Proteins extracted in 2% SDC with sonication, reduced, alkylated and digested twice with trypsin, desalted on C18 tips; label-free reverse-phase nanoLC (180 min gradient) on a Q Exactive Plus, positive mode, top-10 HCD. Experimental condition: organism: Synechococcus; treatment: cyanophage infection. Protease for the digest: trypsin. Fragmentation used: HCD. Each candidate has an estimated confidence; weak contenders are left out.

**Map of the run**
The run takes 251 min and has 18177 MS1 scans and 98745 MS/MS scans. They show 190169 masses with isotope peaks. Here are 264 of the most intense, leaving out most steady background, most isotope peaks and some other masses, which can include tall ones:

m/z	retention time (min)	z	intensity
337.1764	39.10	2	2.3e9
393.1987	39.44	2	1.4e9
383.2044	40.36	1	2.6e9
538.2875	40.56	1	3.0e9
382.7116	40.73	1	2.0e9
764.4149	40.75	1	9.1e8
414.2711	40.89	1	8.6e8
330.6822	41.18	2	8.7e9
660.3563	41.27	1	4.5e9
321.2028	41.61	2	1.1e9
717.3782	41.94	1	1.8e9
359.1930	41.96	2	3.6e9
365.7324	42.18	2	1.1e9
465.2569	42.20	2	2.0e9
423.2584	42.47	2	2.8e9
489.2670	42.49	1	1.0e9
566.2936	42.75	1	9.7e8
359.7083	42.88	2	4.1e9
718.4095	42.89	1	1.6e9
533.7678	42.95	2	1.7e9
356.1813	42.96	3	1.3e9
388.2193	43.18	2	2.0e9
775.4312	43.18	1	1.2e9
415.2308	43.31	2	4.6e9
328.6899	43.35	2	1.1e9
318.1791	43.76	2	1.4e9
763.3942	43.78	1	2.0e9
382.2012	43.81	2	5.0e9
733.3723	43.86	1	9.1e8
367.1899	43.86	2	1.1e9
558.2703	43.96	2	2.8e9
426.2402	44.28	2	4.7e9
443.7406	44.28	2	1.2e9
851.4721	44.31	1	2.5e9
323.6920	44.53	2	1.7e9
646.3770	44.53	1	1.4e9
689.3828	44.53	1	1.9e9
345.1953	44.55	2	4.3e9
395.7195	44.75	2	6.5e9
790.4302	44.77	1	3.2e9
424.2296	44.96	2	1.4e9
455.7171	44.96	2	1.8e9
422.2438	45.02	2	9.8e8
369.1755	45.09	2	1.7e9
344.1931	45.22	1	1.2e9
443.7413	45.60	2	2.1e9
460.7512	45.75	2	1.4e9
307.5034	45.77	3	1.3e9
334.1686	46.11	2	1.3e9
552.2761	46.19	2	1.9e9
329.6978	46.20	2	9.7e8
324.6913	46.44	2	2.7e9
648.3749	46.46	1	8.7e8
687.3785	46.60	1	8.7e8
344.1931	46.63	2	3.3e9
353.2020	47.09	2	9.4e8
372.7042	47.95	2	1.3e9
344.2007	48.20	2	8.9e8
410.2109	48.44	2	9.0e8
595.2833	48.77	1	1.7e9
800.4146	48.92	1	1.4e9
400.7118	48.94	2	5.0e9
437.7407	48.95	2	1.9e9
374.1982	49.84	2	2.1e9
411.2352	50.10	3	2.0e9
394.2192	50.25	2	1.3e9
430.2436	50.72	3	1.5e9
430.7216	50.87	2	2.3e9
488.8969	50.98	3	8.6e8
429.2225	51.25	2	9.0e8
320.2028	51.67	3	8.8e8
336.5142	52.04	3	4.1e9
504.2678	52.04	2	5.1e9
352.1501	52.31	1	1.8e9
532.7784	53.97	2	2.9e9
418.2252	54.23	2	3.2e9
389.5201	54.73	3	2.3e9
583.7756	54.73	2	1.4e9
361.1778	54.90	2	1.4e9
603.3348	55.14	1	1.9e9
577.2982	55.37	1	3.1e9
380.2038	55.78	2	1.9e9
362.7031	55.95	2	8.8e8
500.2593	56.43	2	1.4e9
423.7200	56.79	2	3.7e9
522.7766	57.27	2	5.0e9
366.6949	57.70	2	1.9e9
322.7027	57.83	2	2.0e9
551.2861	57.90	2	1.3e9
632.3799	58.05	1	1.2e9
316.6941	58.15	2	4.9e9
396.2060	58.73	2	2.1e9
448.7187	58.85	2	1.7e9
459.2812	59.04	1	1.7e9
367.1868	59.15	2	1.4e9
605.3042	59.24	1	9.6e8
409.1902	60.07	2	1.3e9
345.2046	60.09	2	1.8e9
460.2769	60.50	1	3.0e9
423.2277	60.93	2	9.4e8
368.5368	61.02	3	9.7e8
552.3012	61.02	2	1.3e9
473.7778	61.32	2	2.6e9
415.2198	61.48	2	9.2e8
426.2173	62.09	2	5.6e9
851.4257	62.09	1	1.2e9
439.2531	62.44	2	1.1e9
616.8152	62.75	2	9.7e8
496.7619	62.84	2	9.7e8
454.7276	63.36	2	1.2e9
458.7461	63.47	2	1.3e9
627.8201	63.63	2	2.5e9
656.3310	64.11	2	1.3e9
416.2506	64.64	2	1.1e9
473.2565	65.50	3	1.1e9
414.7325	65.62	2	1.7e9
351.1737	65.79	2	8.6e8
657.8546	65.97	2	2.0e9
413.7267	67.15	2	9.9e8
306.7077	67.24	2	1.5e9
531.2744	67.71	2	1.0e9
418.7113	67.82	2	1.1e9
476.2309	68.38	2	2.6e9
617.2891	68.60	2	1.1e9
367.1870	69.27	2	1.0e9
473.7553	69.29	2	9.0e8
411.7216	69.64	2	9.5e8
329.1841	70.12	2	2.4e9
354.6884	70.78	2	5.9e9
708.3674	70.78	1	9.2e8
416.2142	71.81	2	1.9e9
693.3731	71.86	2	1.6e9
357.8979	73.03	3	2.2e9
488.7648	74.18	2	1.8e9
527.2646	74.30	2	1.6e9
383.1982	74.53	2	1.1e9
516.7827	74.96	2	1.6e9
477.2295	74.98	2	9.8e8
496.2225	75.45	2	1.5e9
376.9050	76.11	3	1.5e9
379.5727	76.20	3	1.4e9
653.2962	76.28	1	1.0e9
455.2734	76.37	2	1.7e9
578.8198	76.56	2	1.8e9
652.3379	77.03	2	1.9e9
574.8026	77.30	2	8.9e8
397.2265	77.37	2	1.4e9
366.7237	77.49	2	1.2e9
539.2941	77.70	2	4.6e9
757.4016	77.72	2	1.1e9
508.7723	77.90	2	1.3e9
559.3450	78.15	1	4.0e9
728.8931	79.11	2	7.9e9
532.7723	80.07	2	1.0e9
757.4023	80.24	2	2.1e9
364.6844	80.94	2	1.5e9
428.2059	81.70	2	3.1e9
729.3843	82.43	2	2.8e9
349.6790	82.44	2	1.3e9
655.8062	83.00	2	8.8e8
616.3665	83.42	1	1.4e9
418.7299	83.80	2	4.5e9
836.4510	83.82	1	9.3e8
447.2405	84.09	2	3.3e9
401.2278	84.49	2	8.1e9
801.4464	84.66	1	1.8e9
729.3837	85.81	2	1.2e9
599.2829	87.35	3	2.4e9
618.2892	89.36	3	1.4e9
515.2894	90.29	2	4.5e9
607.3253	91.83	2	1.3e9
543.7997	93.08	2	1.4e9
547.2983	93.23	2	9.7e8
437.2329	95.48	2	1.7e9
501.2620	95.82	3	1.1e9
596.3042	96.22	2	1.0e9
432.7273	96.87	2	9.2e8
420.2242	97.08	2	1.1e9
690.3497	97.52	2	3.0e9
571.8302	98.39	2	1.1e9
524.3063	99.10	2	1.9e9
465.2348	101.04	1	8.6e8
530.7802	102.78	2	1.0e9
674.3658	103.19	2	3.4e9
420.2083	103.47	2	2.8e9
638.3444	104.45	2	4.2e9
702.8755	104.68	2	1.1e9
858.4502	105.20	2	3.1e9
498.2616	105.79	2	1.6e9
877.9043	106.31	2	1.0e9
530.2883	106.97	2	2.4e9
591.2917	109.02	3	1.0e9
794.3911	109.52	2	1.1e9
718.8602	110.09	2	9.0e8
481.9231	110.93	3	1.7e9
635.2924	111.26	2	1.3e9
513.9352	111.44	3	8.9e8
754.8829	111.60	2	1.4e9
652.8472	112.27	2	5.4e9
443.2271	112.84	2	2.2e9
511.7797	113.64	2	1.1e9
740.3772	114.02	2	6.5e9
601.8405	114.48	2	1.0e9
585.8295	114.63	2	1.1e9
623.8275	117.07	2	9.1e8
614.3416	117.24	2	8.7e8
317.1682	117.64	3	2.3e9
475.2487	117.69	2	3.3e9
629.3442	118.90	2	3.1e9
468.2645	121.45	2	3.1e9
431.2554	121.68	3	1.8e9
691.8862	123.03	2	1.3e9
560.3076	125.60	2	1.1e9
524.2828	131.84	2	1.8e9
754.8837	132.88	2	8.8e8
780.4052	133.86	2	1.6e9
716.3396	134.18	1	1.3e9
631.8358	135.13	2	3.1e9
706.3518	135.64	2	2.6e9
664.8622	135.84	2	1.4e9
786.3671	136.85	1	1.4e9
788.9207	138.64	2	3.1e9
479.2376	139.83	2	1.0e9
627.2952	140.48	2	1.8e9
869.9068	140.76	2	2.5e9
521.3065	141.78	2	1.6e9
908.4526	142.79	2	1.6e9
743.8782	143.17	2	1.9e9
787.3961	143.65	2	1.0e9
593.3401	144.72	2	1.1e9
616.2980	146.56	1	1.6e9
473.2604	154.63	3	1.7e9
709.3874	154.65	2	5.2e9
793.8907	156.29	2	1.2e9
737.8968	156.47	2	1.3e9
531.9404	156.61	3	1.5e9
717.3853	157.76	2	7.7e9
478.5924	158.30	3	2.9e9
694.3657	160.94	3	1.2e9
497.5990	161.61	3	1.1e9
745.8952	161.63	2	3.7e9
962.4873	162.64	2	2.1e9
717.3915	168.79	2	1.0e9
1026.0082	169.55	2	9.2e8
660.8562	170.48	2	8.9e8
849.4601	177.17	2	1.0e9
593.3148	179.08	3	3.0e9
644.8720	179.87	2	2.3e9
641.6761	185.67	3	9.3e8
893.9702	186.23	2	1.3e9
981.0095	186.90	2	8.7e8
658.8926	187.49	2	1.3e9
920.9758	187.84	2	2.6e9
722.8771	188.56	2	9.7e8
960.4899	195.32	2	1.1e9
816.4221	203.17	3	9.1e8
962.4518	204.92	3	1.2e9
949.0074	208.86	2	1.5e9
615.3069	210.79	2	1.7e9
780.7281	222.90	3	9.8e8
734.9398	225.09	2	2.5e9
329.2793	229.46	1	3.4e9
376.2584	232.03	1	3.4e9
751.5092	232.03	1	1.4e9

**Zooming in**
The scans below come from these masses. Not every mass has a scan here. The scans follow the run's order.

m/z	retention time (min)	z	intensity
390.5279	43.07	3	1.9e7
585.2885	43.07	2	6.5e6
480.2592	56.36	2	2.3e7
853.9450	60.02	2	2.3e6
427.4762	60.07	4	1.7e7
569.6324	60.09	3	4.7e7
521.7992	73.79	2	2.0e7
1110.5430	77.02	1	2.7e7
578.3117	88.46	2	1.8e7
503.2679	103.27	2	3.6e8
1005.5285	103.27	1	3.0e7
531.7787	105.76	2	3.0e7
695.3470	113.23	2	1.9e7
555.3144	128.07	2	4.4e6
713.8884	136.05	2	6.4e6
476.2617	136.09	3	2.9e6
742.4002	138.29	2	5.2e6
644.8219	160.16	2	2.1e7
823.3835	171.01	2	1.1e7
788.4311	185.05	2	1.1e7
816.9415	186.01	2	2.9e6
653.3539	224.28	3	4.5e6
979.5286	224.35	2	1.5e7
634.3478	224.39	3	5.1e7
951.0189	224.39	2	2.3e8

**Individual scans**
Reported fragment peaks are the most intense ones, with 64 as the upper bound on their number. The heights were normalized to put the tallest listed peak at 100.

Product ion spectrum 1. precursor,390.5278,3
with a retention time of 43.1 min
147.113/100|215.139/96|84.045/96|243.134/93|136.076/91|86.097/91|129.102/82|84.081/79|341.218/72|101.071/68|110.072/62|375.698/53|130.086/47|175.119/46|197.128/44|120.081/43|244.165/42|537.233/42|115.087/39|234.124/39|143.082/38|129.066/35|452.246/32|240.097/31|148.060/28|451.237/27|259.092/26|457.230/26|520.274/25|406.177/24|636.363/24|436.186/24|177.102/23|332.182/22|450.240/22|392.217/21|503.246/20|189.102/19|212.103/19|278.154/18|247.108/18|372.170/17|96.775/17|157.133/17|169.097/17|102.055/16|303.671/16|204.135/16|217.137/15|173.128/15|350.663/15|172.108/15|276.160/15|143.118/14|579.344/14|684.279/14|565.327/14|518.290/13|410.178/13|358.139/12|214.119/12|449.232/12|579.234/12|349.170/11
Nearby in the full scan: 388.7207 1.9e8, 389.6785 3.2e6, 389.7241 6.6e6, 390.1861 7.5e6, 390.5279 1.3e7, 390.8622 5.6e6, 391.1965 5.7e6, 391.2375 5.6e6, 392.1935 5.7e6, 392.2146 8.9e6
Putative IDs:
#1 QQYSGHQPPK: 99%
Fragment assignments: y1 147.113, y2 244.165, y3 341.218, y5++ 303.671, y6++ 332.182, y7++ 375.698, y8++ 457.230, y1-H2O 129.102, y1-NH3 130.086, y4-NH3 452.246, b2-NH3 240.097, b6-NH3 684.279, b7-H2O++ 406.177, a1 101.071, internal SGHQ 410.178, immonium Q-NH3 84.045, immonium K-NH3 84.081, immonium H 110.072, immonium Y 136.076

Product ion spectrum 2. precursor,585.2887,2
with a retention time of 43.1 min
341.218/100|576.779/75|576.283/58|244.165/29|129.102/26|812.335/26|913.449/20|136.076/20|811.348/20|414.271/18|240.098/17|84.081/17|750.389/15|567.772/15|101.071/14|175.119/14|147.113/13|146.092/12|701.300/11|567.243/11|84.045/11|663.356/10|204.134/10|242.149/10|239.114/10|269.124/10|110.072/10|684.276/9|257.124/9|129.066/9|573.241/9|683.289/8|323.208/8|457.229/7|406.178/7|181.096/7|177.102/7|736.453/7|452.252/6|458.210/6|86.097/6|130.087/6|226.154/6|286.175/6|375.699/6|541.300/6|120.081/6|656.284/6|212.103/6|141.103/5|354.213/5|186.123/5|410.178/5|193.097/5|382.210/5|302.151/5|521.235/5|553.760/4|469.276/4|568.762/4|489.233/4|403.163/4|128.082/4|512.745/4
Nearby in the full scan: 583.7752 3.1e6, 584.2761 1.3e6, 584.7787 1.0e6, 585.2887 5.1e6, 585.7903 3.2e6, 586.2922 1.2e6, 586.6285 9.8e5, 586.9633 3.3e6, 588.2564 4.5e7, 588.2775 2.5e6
Same neutral mass as scan 1, at another charge and at about the same time. Recurring here: scan 1's y1, y2, y3, y7++ and y8++.
Putative IDs:
#1 QQYSGHQPPK: 99%
Fragment assignments: y1 147.113, y2 244.165, y3 341.218, y4 469.276, y6 663.356, y7 750.389, y7++ 375.699, y8 913.449, y8++ 457.229, b2 257.124, b6 701.300, y1-H2O 129.102, y1-NH3 130.087, y2-H2O 226.154, y3-H2O 323.208, y4-NH3 452.252, y9-NH3++ 512.745, b2-H2O 239.114, b2-NH3 240.098, b3-NH3 403.163, b6-H2O 683.289, b6-NH3 684.276, b7-H2O 811.348, b7-NH3 812.335, b7-H2O++ 406.178, a1 101.071, precursor-H2O++ 576.283, precursor-NH3++ 576.779, internal SGHQ 410.178, immonium Q-NH3 84.045, immonium K-NH3 84.081, immonium H 110.072, immonium Y 136.076

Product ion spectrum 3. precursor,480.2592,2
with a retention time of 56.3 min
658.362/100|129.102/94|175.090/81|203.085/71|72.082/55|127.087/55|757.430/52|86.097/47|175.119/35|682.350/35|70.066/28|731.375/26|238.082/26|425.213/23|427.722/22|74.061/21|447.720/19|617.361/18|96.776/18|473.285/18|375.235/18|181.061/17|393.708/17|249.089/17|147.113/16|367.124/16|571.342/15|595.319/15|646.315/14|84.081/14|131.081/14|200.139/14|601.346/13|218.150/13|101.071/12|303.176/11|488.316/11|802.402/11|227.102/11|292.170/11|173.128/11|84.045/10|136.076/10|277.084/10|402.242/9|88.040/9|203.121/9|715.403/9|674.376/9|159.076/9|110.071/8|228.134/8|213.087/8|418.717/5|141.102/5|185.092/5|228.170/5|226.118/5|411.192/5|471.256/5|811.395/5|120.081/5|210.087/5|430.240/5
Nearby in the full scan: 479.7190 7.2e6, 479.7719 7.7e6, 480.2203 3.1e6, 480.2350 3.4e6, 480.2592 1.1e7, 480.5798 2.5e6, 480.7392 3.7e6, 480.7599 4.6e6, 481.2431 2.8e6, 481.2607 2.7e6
Putative IDs:
#1 AMVGQAVQR: 99%
Fragment assignments: y1 175.119, y2 303.176, y3 402.242, y4 473.285, y5 601.346, y6 658.362, y7 757.430, b2 203.085, a2 175.090, precursor-H2O++ 471.256, immonium V 72.082, immonium Q-NH3 84.045, immonium Q 101.071
Looks chimeric with: M[Oxidation]ESGLYSR, charge 2, m/z 479.72; its peaks: b2 277.084, y3 425.213, y5 595.319, y6 682.350, y7 811.395

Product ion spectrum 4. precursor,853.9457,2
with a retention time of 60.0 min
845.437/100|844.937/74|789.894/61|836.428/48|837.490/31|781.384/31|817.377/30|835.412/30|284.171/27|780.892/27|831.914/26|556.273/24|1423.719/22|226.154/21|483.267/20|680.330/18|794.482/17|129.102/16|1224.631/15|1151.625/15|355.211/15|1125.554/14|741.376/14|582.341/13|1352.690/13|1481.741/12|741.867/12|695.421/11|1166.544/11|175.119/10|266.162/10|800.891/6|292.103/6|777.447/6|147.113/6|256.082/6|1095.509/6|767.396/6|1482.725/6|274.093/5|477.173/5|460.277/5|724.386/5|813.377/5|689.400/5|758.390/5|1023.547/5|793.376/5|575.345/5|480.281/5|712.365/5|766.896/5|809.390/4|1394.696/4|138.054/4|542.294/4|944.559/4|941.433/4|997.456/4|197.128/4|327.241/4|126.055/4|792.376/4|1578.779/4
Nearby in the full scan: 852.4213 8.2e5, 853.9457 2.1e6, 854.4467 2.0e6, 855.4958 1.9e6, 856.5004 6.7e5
Putative IDs:
#1 KPSQDQEQALVQAHK: 99%
Fragment assignments: y1 147.113, y2 284.171, y3 355.211, y4 483.267, y5 582.341, y6 695.421, y9 1023.547, y10 1151.625, y12 1394.696, y13 1481.741, y13++ 741.376, y14 1578.779, y14++ 789.894, b2 226.154, b5 556.273, b7 813.377, b8 941.433, b10 1125.554, b11 1224.631, b12 1352.690, b13 1423.719, b13++ 712.365, b14++ 780.892, y1-H2O 129.102, y2-H2O 266.162, y14-NH3++ 781.384, precursor-H2O++ 844.937, precursor-NH3++ 845.437

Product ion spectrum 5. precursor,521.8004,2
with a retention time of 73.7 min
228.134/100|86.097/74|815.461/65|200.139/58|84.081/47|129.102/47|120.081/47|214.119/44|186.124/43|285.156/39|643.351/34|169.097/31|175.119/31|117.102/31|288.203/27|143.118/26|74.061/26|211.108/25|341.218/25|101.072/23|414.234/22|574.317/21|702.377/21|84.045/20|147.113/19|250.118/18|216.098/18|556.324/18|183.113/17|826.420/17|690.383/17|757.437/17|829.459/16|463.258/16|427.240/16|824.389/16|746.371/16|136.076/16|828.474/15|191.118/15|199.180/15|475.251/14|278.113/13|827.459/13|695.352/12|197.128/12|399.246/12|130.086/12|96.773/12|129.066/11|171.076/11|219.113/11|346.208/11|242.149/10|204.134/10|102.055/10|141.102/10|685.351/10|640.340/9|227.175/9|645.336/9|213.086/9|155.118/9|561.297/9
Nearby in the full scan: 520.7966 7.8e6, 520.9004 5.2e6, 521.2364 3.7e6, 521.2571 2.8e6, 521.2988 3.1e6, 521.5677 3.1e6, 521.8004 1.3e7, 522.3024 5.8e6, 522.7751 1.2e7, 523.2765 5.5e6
Putative IDs:
#1 VQLQVEQAK: 99%
Fragment assignments: y1 147.113, y3 346.208, y4 475.251, y5 574.317, y6 702.377, y7 815.461, b2 228.134, b3 341.218, y1-H2O 129.102, y1-NH3 130.086, y6-NH3 685.351, y8-H2O++ 463.258, b2-NH3 211.108, a2 200.139, immonium E-H2O 84.045, immonium K-NH3 84.081, immonium L/I 86.097, immonium Q 101.072, immonium E 102.055

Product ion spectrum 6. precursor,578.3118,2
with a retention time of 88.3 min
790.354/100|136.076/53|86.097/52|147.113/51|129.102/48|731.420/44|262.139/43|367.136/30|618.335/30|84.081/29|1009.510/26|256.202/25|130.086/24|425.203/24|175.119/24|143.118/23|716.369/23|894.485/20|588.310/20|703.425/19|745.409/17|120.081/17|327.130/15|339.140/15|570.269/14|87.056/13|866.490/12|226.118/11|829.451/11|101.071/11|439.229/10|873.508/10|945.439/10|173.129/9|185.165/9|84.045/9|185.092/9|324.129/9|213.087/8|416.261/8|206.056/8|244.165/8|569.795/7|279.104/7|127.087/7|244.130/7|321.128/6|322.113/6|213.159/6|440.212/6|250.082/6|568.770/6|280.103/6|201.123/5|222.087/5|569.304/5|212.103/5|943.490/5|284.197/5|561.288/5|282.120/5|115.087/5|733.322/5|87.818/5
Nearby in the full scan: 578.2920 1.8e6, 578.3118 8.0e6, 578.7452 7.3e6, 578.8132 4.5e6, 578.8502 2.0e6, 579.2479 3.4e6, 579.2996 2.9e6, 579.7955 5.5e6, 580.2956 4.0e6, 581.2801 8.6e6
Putative IDs:
#1 [Carbamidomethyl]-RALGYIYDK: 45%
Fragment assignments: y1 147.113, y2 262.139, y3 425.203, b5 618.335, b6 731.420, b7 894.485, b8 1009.510, y1-H2O 129.102, y1-NH3 130.086, y2-H2O 244.130, b7-NH3++ 439.229, a6 703.425, a7 866.490, precursor-H2O++ 569.304, precursor-NH3++ 569.795, immonium K-NH3 84.081, immonium L/I 86.097, immonium Y 136.076

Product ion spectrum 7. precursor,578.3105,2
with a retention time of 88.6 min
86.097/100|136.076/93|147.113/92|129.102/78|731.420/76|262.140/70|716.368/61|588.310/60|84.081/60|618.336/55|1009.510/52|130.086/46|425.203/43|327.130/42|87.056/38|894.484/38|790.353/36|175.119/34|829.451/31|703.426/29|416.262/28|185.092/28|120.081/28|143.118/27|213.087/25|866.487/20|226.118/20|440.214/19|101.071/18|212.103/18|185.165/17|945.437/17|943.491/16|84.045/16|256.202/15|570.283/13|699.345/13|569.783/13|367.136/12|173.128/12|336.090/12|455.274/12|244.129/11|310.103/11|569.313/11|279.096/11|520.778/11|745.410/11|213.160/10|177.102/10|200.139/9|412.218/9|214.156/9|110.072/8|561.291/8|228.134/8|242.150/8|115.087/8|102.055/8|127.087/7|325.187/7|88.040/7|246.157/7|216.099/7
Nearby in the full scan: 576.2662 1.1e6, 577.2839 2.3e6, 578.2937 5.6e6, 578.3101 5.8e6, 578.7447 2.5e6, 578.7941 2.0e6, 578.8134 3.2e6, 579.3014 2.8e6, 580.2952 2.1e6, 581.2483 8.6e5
Putative IDs:
#1 [Carbamidomethyl]-RALGYIYDK: 55%
Fragment assignments: y1 147.113, y2 262.140, y3 425.203, b4 455.274, b5 618.336, b6 731.420, b7 894.484, b8 1009.510, y1-H2O 129.102, y1-NH3 130.086, y2-H2O 244.129, a6 703.426, a7 866.487, internal ALG 242.150, internal YD 279.096, immonium K-NH3 84.081, immonium L/I 86.097, immonium D 88.040, immonium Y 136.076

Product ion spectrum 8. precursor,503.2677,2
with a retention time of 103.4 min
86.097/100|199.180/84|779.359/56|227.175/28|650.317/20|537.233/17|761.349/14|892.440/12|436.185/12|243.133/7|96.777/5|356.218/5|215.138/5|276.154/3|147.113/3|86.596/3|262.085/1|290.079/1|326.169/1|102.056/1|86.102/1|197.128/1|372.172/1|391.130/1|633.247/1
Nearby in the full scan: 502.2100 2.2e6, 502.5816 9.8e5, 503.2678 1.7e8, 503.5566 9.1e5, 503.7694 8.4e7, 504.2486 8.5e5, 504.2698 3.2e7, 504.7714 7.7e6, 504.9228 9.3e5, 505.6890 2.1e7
Putative IDs:
#1 LLELTC[Carbamidomethyl]EK: 99%
Fragment assignments: y1 147.113, y2 276.154, y3 436.185, y4 537.233, y5 650.317, y6 779.359, y7 892.440, b2 227.175, b3 356.218, y6-H2O 761.349, a2 199.180, internal LT-H2O 197.128, internal LT 215.138, internal LE 243.133, internal TC[Carbamidomethyl] 262.085, internal C[Carbamidomethyl]E 290.079, internal TC[Carbamidomethyl]E 391.130, immonium L/I 86.097, immonium E 102.056

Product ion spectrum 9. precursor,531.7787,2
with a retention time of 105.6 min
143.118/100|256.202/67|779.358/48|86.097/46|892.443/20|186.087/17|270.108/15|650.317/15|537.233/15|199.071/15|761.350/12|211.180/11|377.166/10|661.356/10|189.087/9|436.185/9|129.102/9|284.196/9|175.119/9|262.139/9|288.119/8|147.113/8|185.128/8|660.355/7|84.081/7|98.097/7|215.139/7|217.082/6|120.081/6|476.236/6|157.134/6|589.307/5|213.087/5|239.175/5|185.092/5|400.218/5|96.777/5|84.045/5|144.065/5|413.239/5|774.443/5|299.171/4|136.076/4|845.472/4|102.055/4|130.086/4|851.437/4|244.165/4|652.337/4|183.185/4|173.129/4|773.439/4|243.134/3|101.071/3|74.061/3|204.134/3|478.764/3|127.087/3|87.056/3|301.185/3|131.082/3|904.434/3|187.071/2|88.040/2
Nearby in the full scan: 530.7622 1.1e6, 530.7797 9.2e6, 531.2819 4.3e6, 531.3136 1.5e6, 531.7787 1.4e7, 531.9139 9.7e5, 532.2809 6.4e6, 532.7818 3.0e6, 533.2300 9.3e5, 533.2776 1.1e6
Relative to scan 8, this peptide measures about 57.02 Da heavier. Shared peaks include that scan's y1, y3, y4, y5, y6 and y7. Moved by the same mass: scan 8's b2 to 284.196, b3 to 413.239.
Putative IDs:
#1 [Carbamidomethyl]-LLELTC[Carbamidomethyl]EK: 85%
Fragment assignments: y1 147.113, y3 436.185, y4 537.233, y5 650.317, y6 779.358, y7 892.443, b2 284.196, b3 413.239, y1-H2O 129.102, y1-NH3 130.086, y6-H2O 761.350, a1 143.118, a2 256.202, internal LT 215.139, internal LE 243.134, immonium T 74.061, immonium E-H2O 84.045, immonium K-NH3 84.081, immonium L/I 86.097, immonium E 102.055

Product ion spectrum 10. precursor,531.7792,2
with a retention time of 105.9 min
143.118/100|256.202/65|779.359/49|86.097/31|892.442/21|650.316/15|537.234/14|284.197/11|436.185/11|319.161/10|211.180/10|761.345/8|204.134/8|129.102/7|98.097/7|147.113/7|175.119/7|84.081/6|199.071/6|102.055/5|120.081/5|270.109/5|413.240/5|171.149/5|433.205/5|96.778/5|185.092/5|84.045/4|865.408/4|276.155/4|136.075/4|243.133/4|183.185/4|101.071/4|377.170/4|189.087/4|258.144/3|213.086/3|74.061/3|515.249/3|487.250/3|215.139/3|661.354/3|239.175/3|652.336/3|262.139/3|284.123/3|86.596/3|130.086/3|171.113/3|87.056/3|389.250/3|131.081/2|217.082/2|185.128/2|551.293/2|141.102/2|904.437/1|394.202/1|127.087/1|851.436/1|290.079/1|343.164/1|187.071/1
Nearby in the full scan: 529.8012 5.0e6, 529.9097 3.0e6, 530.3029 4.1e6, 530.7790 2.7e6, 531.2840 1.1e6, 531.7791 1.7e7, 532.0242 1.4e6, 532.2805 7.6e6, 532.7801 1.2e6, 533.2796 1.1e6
The same precursor as scan 9 and at about the same time. The peaks in common include scan 9's b2, b3, y1, y3, y4, y5, y6 and y7.
Putative IDs:
#1 [Carbamidomethyl]-LLELTC[Carbamidomethyl]EK: 85%
Fragment assignments: y1 147.113, y2 276.155, y3 436.185, y4 537.234, y5 650.316, y6 779.359, y7 892.442, b1 171.113, b2 284.197, b3 413.240, y1-H2O 129.102, y1-NH3 130.086, y2-H2O 258.144, y6-H2O 761.345, a1 143.118, a2 256.202, internal LT 215.139, internal LE 243.133, internal C[Carbamidomethyl]E 290.079, immonium T 74.061, immonium E-H2O 84.045, immonium K-NH3 84.081, immonium L/I 86.097, immonium E 102.055

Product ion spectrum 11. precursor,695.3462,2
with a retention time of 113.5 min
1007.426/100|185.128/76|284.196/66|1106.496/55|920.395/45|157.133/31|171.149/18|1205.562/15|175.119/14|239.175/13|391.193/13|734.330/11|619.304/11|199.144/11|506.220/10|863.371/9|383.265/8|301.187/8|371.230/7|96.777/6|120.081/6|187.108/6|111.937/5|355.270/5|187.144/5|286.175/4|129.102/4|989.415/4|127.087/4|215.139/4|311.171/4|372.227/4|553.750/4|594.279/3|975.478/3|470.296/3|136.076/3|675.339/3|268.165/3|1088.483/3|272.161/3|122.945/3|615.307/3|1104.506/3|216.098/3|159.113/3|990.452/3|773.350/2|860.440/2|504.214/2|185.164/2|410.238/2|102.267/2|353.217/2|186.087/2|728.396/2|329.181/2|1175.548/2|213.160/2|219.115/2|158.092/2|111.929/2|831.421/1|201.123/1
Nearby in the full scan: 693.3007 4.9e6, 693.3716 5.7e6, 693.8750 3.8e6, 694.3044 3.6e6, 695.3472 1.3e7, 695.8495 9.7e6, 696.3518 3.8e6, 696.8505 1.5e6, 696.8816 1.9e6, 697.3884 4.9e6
Putative IDs:
#1 ALVVSGEDIDTDR: 99%
Fragment assignments: y1 175.119, y3 391.193, y4 506.220, y5 619.304, y6 734.330, y7 863.371, y8 920.395, y9 1007.426, y9++ 504.214, y10 1106.496, y10++ 553.750, y11 1205.562, b2 185.128, b3 284.196, b4 383.265, b5 470.296, y1-NH3 158.092, y9-H2O 989.415, y10-H2O 1088.483, y11-H2O++ 594.279, a2 157.133, a4 355.270, internal VS-CO 159.113, internal VV-CO 171.149, internal LV-CO 185.164, internal VS 187.108, internal VV 199.144, internal LV 213.160, internal VVS-H2O 268.165, internal VVS 286.175

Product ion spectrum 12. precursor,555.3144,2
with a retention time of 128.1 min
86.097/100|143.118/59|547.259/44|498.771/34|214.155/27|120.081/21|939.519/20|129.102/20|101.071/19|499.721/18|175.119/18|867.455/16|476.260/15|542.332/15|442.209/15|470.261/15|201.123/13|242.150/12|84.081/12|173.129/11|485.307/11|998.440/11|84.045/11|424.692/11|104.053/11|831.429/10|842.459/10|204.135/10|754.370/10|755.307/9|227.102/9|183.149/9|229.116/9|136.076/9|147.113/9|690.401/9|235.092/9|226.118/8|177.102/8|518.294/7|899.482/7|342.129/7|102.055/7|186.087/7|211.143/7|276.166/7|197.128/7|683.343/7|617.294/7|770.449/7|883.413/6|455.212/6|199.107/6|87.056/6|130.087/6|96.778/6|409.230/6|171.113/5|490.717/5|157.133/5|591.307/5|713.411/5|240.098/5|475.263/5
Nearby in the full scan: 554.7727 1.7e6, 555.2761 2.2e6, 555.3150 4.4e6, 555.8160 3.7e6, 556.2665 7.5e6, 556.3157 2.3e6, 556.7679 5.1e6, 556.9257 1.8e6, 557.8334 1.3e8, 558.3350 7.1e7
Putative IDs:
#1 [Carbamidomethyl]-LPEDLPQIK: 65%
Fragment assignments: y1 147.113, y4 485.307, y7 842.459, y8 939.519, y8++ 470.261, b1 171.113, y1-H2O 129.102, y1-NH3 130.087, a1 143.118, internal PED 342.129, internal PEDL 455.212, immonium E-H2O 84.045, immonium K-NH3 84.081, immonium L/I 86.097, immonium Q 101.071, immonium E 102.055

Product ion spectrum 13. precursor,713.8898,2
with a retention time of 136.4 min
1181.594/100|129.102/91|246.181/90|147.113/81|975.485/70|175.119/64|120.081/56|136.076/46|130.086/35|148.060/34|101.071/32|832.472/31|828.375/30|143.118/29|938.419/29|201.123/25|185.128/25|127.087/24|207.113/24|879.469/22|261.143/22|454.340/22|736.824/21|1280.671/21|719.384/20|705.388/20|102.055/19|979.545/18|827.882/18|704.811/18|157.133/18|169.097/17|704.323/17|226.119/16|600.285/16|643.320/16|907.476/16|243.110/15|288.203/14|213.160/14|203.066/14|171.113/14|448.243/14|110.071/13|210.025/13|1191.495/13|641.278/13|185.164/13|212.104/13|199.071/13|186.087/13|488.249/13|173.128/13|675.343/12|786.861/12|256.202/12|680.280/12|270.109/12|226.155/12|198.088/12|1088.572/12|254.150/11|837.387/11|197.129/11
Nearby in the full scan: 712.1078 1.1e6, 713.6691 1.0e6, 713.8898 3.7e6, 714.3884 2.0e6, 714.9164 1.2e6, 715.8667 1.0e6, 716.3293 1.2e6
Putative IDs:
#1 RLYGTQLFSDVK: 90%
Fragment assignments: y1 147.113, y2 246.181, y4 448.243, b6 719.384, b7 832.472, b8 979.545, b10 1181.594, b11 1280.671, y1-H2O 129.102, y1-NH3 130.086, precursor-NH3++ 705.388, immonium Q 101.071, immonium F 120.081, immonium Y 136.076

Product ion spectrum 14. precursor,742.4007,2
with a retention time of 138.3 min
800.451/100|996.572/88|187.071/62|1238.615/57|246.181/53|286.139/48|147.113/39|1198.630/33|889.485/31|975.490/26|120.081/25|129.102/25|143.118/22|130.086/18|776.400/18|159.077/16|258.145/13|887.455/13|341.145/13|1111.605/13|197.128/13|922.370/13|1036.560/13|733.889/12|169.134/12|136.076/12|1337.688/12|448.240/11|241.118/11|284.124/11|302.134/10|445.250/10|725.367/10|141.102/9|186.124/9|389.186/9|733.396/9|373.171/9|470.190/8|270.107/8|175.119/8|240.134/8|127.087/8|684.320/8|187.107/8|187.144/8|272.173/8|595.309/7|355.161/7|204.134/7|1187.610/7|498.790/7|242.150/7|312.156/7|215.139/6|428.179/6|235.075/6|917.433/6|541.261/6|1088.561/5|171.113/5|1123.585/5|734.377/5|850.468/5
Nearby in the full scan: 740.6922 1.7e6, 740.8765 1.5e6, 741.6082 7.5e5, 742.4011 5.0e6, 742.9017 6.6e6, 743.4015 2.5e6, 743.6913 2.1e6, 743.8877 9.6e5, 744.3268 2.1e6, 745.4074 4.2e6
Putative IDs:
#1 [Carbamidomethyl]-RLYGTQLFSDVK: 30%
Fragment assignments: y1 147.113, y2 246.181, y4 448.240, y5 595.309, b6 776.400, b7 889.485, b7++ 445.250, b8 1036.560, b9 1123.585, b10 1238.615, b11 1337.688, y1-H2O 129.102, y1-NH3 130.086, precursor-H2O++ 733.396, precursor-NH3++ 733.889, internal SDV-H2O 284.124, internal SDV 302.134, immonium F 120.081, immonium Y 136.076

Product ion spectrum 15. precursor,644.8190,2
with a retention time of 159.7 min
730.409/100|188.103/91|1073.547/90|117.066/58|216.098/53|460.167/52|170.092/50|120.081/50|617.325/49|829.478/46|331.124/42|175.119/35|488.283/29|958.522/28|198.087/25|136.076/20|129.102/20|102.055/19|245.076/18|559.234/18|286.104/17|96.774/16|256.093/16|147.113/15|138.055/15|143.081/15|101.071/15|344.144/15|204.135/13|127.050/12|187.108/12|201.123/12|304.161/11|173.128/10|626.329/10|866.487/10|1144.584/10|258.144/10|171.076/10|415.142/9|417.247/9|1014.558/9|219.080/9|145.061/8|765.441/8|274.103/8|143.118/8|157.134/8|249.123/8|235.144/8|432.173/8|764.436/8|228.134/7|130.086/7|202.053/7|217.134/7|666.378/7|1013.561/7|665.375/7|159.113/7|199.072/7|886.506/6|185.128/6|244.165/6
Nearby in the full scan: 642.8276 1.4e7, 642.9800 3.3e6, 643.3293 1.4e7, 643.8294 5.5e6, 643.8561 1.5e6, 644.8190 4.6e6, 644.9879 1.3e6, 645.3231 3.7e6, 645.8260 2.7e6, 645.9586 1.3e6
Putative IDs:
#1 [Carbamidomethyl]-SADEVIEALER: 90%
Fragment assignments: y1 175.119, y2 304.161, y3 417.247, y4 488.283, y5 617.325, y6 730.409, y7 829.478, y8 958.522, y9 1073.547, y10 1144.584, b1 145.061, b2 216.098, b3 331.124, b4 460.167, b5 559.234, b2-H2O 198.087, a1 117.066, a2 188.103, a4 432.173, internal AL-CO 157.134, internal AL 185.128, internal DE 245.076, internal DEV 344.144, immonium E 102.055

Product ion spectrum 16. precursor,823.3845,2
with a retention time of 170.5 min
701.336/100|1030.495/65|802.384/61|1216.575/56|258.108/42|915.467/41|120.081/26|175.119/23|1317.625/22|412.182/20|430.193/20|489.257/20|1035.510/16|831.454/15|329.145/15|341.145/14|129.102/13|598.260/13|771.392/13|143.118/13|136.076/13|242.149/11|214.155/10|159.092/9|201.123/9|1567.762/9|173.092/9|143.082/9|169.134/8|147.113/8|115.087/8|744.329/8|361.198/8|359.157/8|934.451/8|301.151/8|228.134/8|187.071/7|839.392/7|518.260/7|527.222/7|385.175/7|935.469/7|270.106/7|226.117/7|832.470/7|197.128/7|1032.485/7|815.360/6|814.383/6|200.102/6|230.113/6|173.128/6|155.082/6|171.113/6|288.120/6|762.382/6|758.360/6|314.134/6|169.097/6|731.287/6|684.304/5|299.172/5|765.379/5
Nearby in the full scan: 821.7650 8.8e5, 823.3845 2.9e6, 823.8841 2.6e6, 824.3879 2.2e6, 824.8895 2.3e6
Putative IDs:
#1 AADATWDLTPDQWR: 99%
Fragment assignments: y1 175.119, y2 361.198, y3 489.257, y5 701.336, y6 802.384, y7 915.467, y8 1030.495, y9 1216.575, y10 1317.625, b2 143.082, b3 258.108, b4 329.145, b5 430.193, y5-NH3 684.304, b5-H2O 412.182, b6-H2O 598.260, a2 115.087, a3 230.113, a4 301.151, precursor-H2O++ 814.383, internal AT-H2O 155.082, internal AT 173.092, internal AD 187.071, internal DAT-H2O 270.106, internal DAT 288.120, internal TPD 314.134, internal PDQ 341.145, internal ADAT 359.157, internal PDQW 527.222, immonium W 159.092

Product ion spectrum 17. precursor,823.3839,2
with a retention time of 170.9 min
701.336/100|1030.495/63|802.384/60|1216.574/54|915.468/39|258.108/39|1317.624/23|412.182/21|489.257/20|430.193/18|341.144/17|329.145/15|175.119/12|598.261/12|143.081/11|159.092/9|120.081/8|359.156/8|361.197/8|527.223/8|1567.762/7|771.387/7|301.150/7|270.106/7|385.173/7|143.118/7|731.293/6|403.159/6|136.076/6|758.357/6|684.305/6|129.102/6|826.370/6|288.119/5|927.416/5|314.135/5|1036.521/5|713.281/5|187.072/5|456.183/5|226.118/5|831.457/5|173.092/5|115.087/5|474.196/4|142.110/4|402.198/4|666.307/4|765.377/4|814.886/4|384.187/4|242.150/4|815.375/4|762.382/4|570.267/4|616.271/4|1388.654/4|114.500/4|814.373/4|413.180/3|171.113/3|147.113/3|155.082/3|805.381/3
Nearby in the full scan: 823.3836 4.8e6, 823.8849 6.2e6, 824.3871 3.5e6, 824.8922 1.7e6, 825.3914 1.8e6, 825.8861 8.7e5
Same precursor as scan 16 and at about the same time. Recurring here: scan 16's y2, y3, y5, y6, y7, y8, y9 and y10.
Putative IDs:
#1 AADATWDLTPDQWR: 99%
Fragment assignments: y1 175.119, y2 361.197, y3 489.257, y5 701.336, y6 802.384, y7 915.468, y8 1030.495, y9 1216.574, y10 1317.624, y11 1388.654, b2 143.081, b3 258.108, b4 329.145, b5 430.193, b6 616.271, b7 731.293, y5-NH3 684.305, b5-H2O 412.182, b6-H2O 598.261, b7-H2O 713.281, b8-H2O 826.370, b9-H2O 927.416, a2 115.087, a4 301.150, a5 402.198, precursor-H2O++ 814.373, internal AT-H2O 155.082, internal AT 173.092, internal AD 187.072, internal DAT-H2O 270.106, internal DAT 288.119, internal TPD 314.135, internal PDQ 341.144, internal ADAT 359.156, internal TWD 403.159, internal DATW 474.196, internal PDQW 527.223, immonium W 159.092

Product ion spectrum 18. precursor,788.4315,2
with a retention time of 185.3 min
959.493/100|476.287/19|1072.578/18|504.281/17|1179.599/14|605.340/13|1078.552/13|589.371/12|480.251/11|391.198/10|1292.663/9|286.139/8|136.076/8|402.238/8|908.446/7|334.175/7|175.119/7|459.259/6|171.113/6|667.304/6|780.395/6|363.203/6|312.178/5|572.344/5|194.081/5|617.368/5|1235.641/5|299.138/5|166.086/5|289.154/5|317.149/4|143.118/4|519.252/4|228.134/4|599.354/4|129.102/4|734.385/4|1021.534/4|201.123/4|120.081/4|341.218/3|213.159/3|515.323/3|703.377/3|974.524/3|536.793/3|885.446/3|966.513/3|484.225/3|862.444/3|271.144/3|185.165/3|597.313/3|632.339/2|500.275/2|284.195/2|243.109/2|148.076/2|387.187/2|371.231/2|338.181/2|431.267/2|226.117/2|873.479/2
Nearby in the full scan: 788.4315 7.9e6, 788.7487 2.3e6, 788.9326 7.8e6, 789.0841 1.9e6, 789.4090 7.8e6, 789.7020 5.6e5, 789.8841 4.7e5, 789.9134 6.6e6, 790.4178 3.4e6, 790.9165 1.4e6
Putative IDs:
#1 LGLGYLPQEPSVFR: 99%
Fragment assignments: y1 175.119, y5 605.340, y6 734.385, y7 862.444, y8 959.493, y8++ 480.251, y9 1072.578, y9++ 536.793, y10 1235.641, y11 1292.663, y12++ 703.377, b2 171.113, b3 284.195, b4 341.218, b5 504.281, b6 617.368, b6-H2O 599.354, a2 143.118, a5 476.287, a6 589.371, internal PQ 226.117, internal GLG 228.134, internal LGY 334.175, internal GLGY 391.198, immonium F 120.081, immonium Y 136.076
Looks chimeric with: GLDLTGLQIAEEYR, charge 2, m/z 789.41; its peaks: b3 286.139, y2 338.181, y5 667.304, y7 908.446, y8 1021.534, y9 1078.552, y10 1179.599

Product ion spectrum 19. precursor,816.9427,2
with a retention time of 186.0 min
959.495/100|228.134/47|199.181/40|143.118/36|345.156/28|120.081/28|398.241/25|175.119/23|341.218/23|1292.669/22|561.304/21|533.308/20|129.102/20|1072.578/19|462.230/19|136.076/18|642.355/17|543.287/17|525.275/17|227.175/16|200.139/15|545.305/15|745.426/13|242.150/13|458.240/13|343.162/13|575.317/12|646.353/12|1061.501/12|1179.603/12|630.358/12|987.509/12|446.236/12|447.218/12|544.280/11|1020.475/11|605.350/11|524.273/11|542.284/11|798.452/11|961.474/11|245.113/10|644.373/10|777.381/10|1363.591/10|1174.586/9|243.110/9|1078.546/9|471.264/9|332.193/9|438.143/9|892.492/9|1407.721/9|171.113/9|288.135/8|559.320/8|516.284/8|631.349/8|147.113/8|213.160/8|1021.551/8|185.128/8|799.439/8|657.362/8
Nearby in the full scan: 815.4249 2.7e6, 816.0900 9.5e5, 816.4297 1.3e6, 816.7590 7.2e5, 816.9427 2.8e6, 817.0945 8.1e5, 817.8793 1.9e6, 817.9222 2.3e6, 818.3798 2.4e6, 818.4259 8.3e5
Relative to scan 18, this peptide measures about 57.02 Da heavier. The peaks in common include that scan's y1, y8, y9 and y11. Moved by the same mass: scan 18's b2 to 228.134, b3 to 341.218, b4 to 398.241, b5 to 561.304.
Putative IDs:
#1 [Carbamidomethyl]-LGLGYLPQEPSVFR: 80%
Fragment assignments: y1 175.119, y8 959.495, y9 1072.578, y11 1292.669, b1 171.113, b2 228.134, b3 341.218, b4 398.241, b5 561.304, b5-H2O 543.287, a1 143.118, a2 200.139, a5 533.308, immonium F 120.081, immonium Y 136.076

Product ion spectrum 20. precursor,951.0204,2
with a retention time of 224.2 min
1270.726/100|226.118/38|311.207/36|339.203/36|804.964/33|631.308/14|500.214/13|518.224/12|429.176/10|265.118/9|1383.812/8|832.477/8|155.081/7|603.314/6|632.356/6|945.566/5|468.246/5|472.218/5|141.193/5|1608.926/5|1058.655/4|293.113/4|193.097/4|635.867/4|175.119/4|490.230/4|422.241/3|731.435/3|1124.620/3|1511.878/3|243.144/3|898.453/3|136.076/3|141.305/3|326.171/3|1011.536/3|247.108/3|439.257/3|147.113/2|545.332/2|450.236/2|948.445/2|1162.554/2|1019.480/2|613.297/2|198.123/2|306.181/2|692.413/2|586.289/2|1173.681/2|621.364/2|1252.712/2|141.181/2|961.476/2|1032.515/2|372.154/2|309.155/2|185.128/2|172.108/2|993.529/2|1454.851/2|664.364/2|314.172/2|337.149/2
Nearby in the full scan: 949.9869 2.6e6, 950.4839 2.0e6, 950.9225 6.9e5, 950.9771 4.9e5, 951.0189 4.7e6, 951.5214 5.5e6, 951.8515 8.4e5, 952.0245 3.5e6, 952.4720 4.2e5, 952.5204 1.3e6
Putative IDs:
#1 EYPGAIPDLLTVSGDLIK: 99%
Fragment assignments: y1 147.113, y5 545.332, y6 632.356, y7 731.435, y8 832.477, y9 945.566, y10 1058.655, y11 1173.681, y12 1270.726, y12++ 635.867, y13 1383.812, y13++ 692.413, y14 1454.851, y15 1511.878, y16 1608.926, y16++ 804.964, b2 293.113, b5 518.224, b6 631.308, y12-H2O 1252.712, b3-H2O 372.154, b4-H2O 429.176, b5-H2O 500.214, b6-H2O 613.297, a2 265.118, a5 490.230, a6 603.314, internal PG 155.081, internal AI 185.128, internal PGA 226.118, internal IPD 326.171, internal PGAI 339.203, internal IPDL 439.257, immonium Y 136.076

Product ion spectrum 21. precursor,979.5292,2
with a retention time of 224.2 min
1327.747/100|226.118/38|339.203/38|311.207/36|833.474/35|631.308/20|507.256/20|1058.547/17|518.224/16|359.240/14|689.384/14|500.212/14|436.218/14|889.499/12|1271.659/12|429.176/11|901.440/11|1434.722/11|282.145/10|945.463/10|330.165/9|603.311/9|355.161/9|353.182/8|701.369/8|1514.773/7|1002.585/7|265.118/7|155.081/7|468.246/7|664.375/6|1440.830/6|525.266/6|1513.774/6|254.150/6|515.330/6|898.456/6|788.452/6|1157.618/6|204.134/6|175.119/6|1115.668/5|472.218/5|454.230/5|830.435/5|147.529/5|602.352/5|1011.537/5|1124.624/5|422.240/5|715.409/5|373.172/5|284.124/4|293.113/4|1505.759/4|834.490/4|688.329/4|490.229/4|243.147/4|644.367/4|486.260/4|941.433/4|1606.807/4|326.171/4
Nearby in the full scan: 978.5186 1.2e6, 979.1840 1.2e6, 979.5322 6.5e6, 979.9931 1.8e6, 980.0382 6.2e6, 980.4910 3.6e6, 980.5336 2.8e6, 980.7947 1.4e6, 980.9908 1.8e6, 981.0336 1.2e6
Putative IDs:
#1 EYPGAIPDLLTVSGDLIK[Carbamidomethyl]: 40%
#2 EYPGAIPDLLTVSGD[Carbamidomethyl]LIK: 30%
Fragment assignments, assuming the first: y1 204.134, y5 602.352, y6 689.384, y7 788.452, y8 889.499, y9 1002.585, y10 1115.668, y12 1327.747, y12++ 664.375, y13 1440.830, y16++ 833.474, b2 293.113, b5 518.224, b6 631.308, b4-H2O 429.176, b5-H2O 500.212, a2 265.118, a5 490.229, a6 603.311, internal PGA 226.118, internal IPD 326.171, internal PGAI 339.203, internal SGDL 373.172

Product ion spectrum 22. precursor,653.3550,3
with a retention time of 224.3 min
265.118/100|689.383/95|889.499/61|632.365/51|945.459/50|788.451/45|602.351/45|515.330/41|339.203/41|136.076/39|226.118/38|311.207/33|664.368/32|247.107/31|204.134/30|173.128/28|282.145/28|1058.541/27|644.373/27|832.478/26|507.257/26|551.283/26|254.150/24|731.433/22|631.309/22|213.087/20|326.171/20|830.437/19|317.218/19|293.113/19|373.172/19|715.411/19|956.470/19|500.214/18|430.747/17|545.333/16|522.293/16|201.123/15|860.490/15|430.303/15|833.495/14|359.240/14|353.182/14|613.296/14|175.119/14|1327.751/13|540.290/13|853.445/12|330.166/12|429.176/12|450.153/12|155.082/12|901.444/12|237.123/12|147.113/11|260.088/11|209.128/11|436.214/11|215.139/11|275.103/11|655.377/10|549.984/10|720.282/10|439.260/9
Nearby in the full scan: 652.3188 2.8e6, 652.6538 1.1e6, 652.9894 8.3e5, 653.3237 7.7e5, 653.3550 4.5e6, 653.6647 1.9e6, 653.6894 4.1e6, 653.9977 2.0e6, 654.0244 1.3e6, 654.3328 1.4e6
Putative IDs: unknown

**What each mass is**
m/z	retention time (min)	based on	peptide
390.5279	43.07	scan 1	QQYSGHQPPK
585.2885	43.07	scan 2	QQYSGHQPPK
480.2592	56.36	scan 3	AMVGQAVQR
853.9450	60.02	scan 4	KPSQDQEQALVQAHK
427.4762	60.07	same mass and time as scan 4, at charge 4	KPSQDQEQALVQAHK
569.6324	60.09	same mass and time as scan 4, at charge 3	KPSQDQEQALVQAHK
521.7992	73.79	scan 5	VQLQVEQAK
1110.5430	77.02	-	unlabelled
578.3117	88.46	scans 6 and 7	[Carbamidomethyl]-RALGYIYDK (uncertain)
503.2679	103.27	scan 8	LLELTC[Carbamidomethyl]EK
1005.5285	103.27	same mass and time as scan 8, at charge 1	LLELTC[Carbamidomethyl]EK
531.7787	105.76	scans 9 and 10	[Carbamidomethyl]-LLELTC[Carbamidomethyl]EK
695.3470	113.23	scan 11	ALVVSGEDIDTDR
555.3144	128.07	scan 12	[Carbamidomethyl]-LPEDLPQIK (uncertain)
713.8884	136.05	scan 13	RLYGTQLFSDVK
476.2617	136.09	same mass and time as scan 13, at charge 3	RLYGTQLFSDVK
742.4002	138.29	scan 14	[Carbamidomethyl]-RLYGTQLFSDVK (only a guess)
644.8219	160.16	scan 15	[Carbamidomethyl]-SADEVIEALER
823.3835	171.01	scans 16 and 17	AADATWDLTPDQWR
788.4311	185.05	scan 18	LGLGYLPQEPSVFR
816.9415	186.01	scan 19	[Carbamidomethyl]-LGLGYLPQEPSVFR (uncertain)
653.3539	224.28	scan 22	unlabelled
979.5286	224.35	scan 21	EYPGAIPDLLTVSGDLIK[Carbamidomethyl] (only a guess)
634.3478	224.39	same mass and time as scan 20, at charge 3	EYPGAIPDLLTVSGDLIK
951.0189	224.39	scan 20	EYPGAIPDLLTVSGDLIK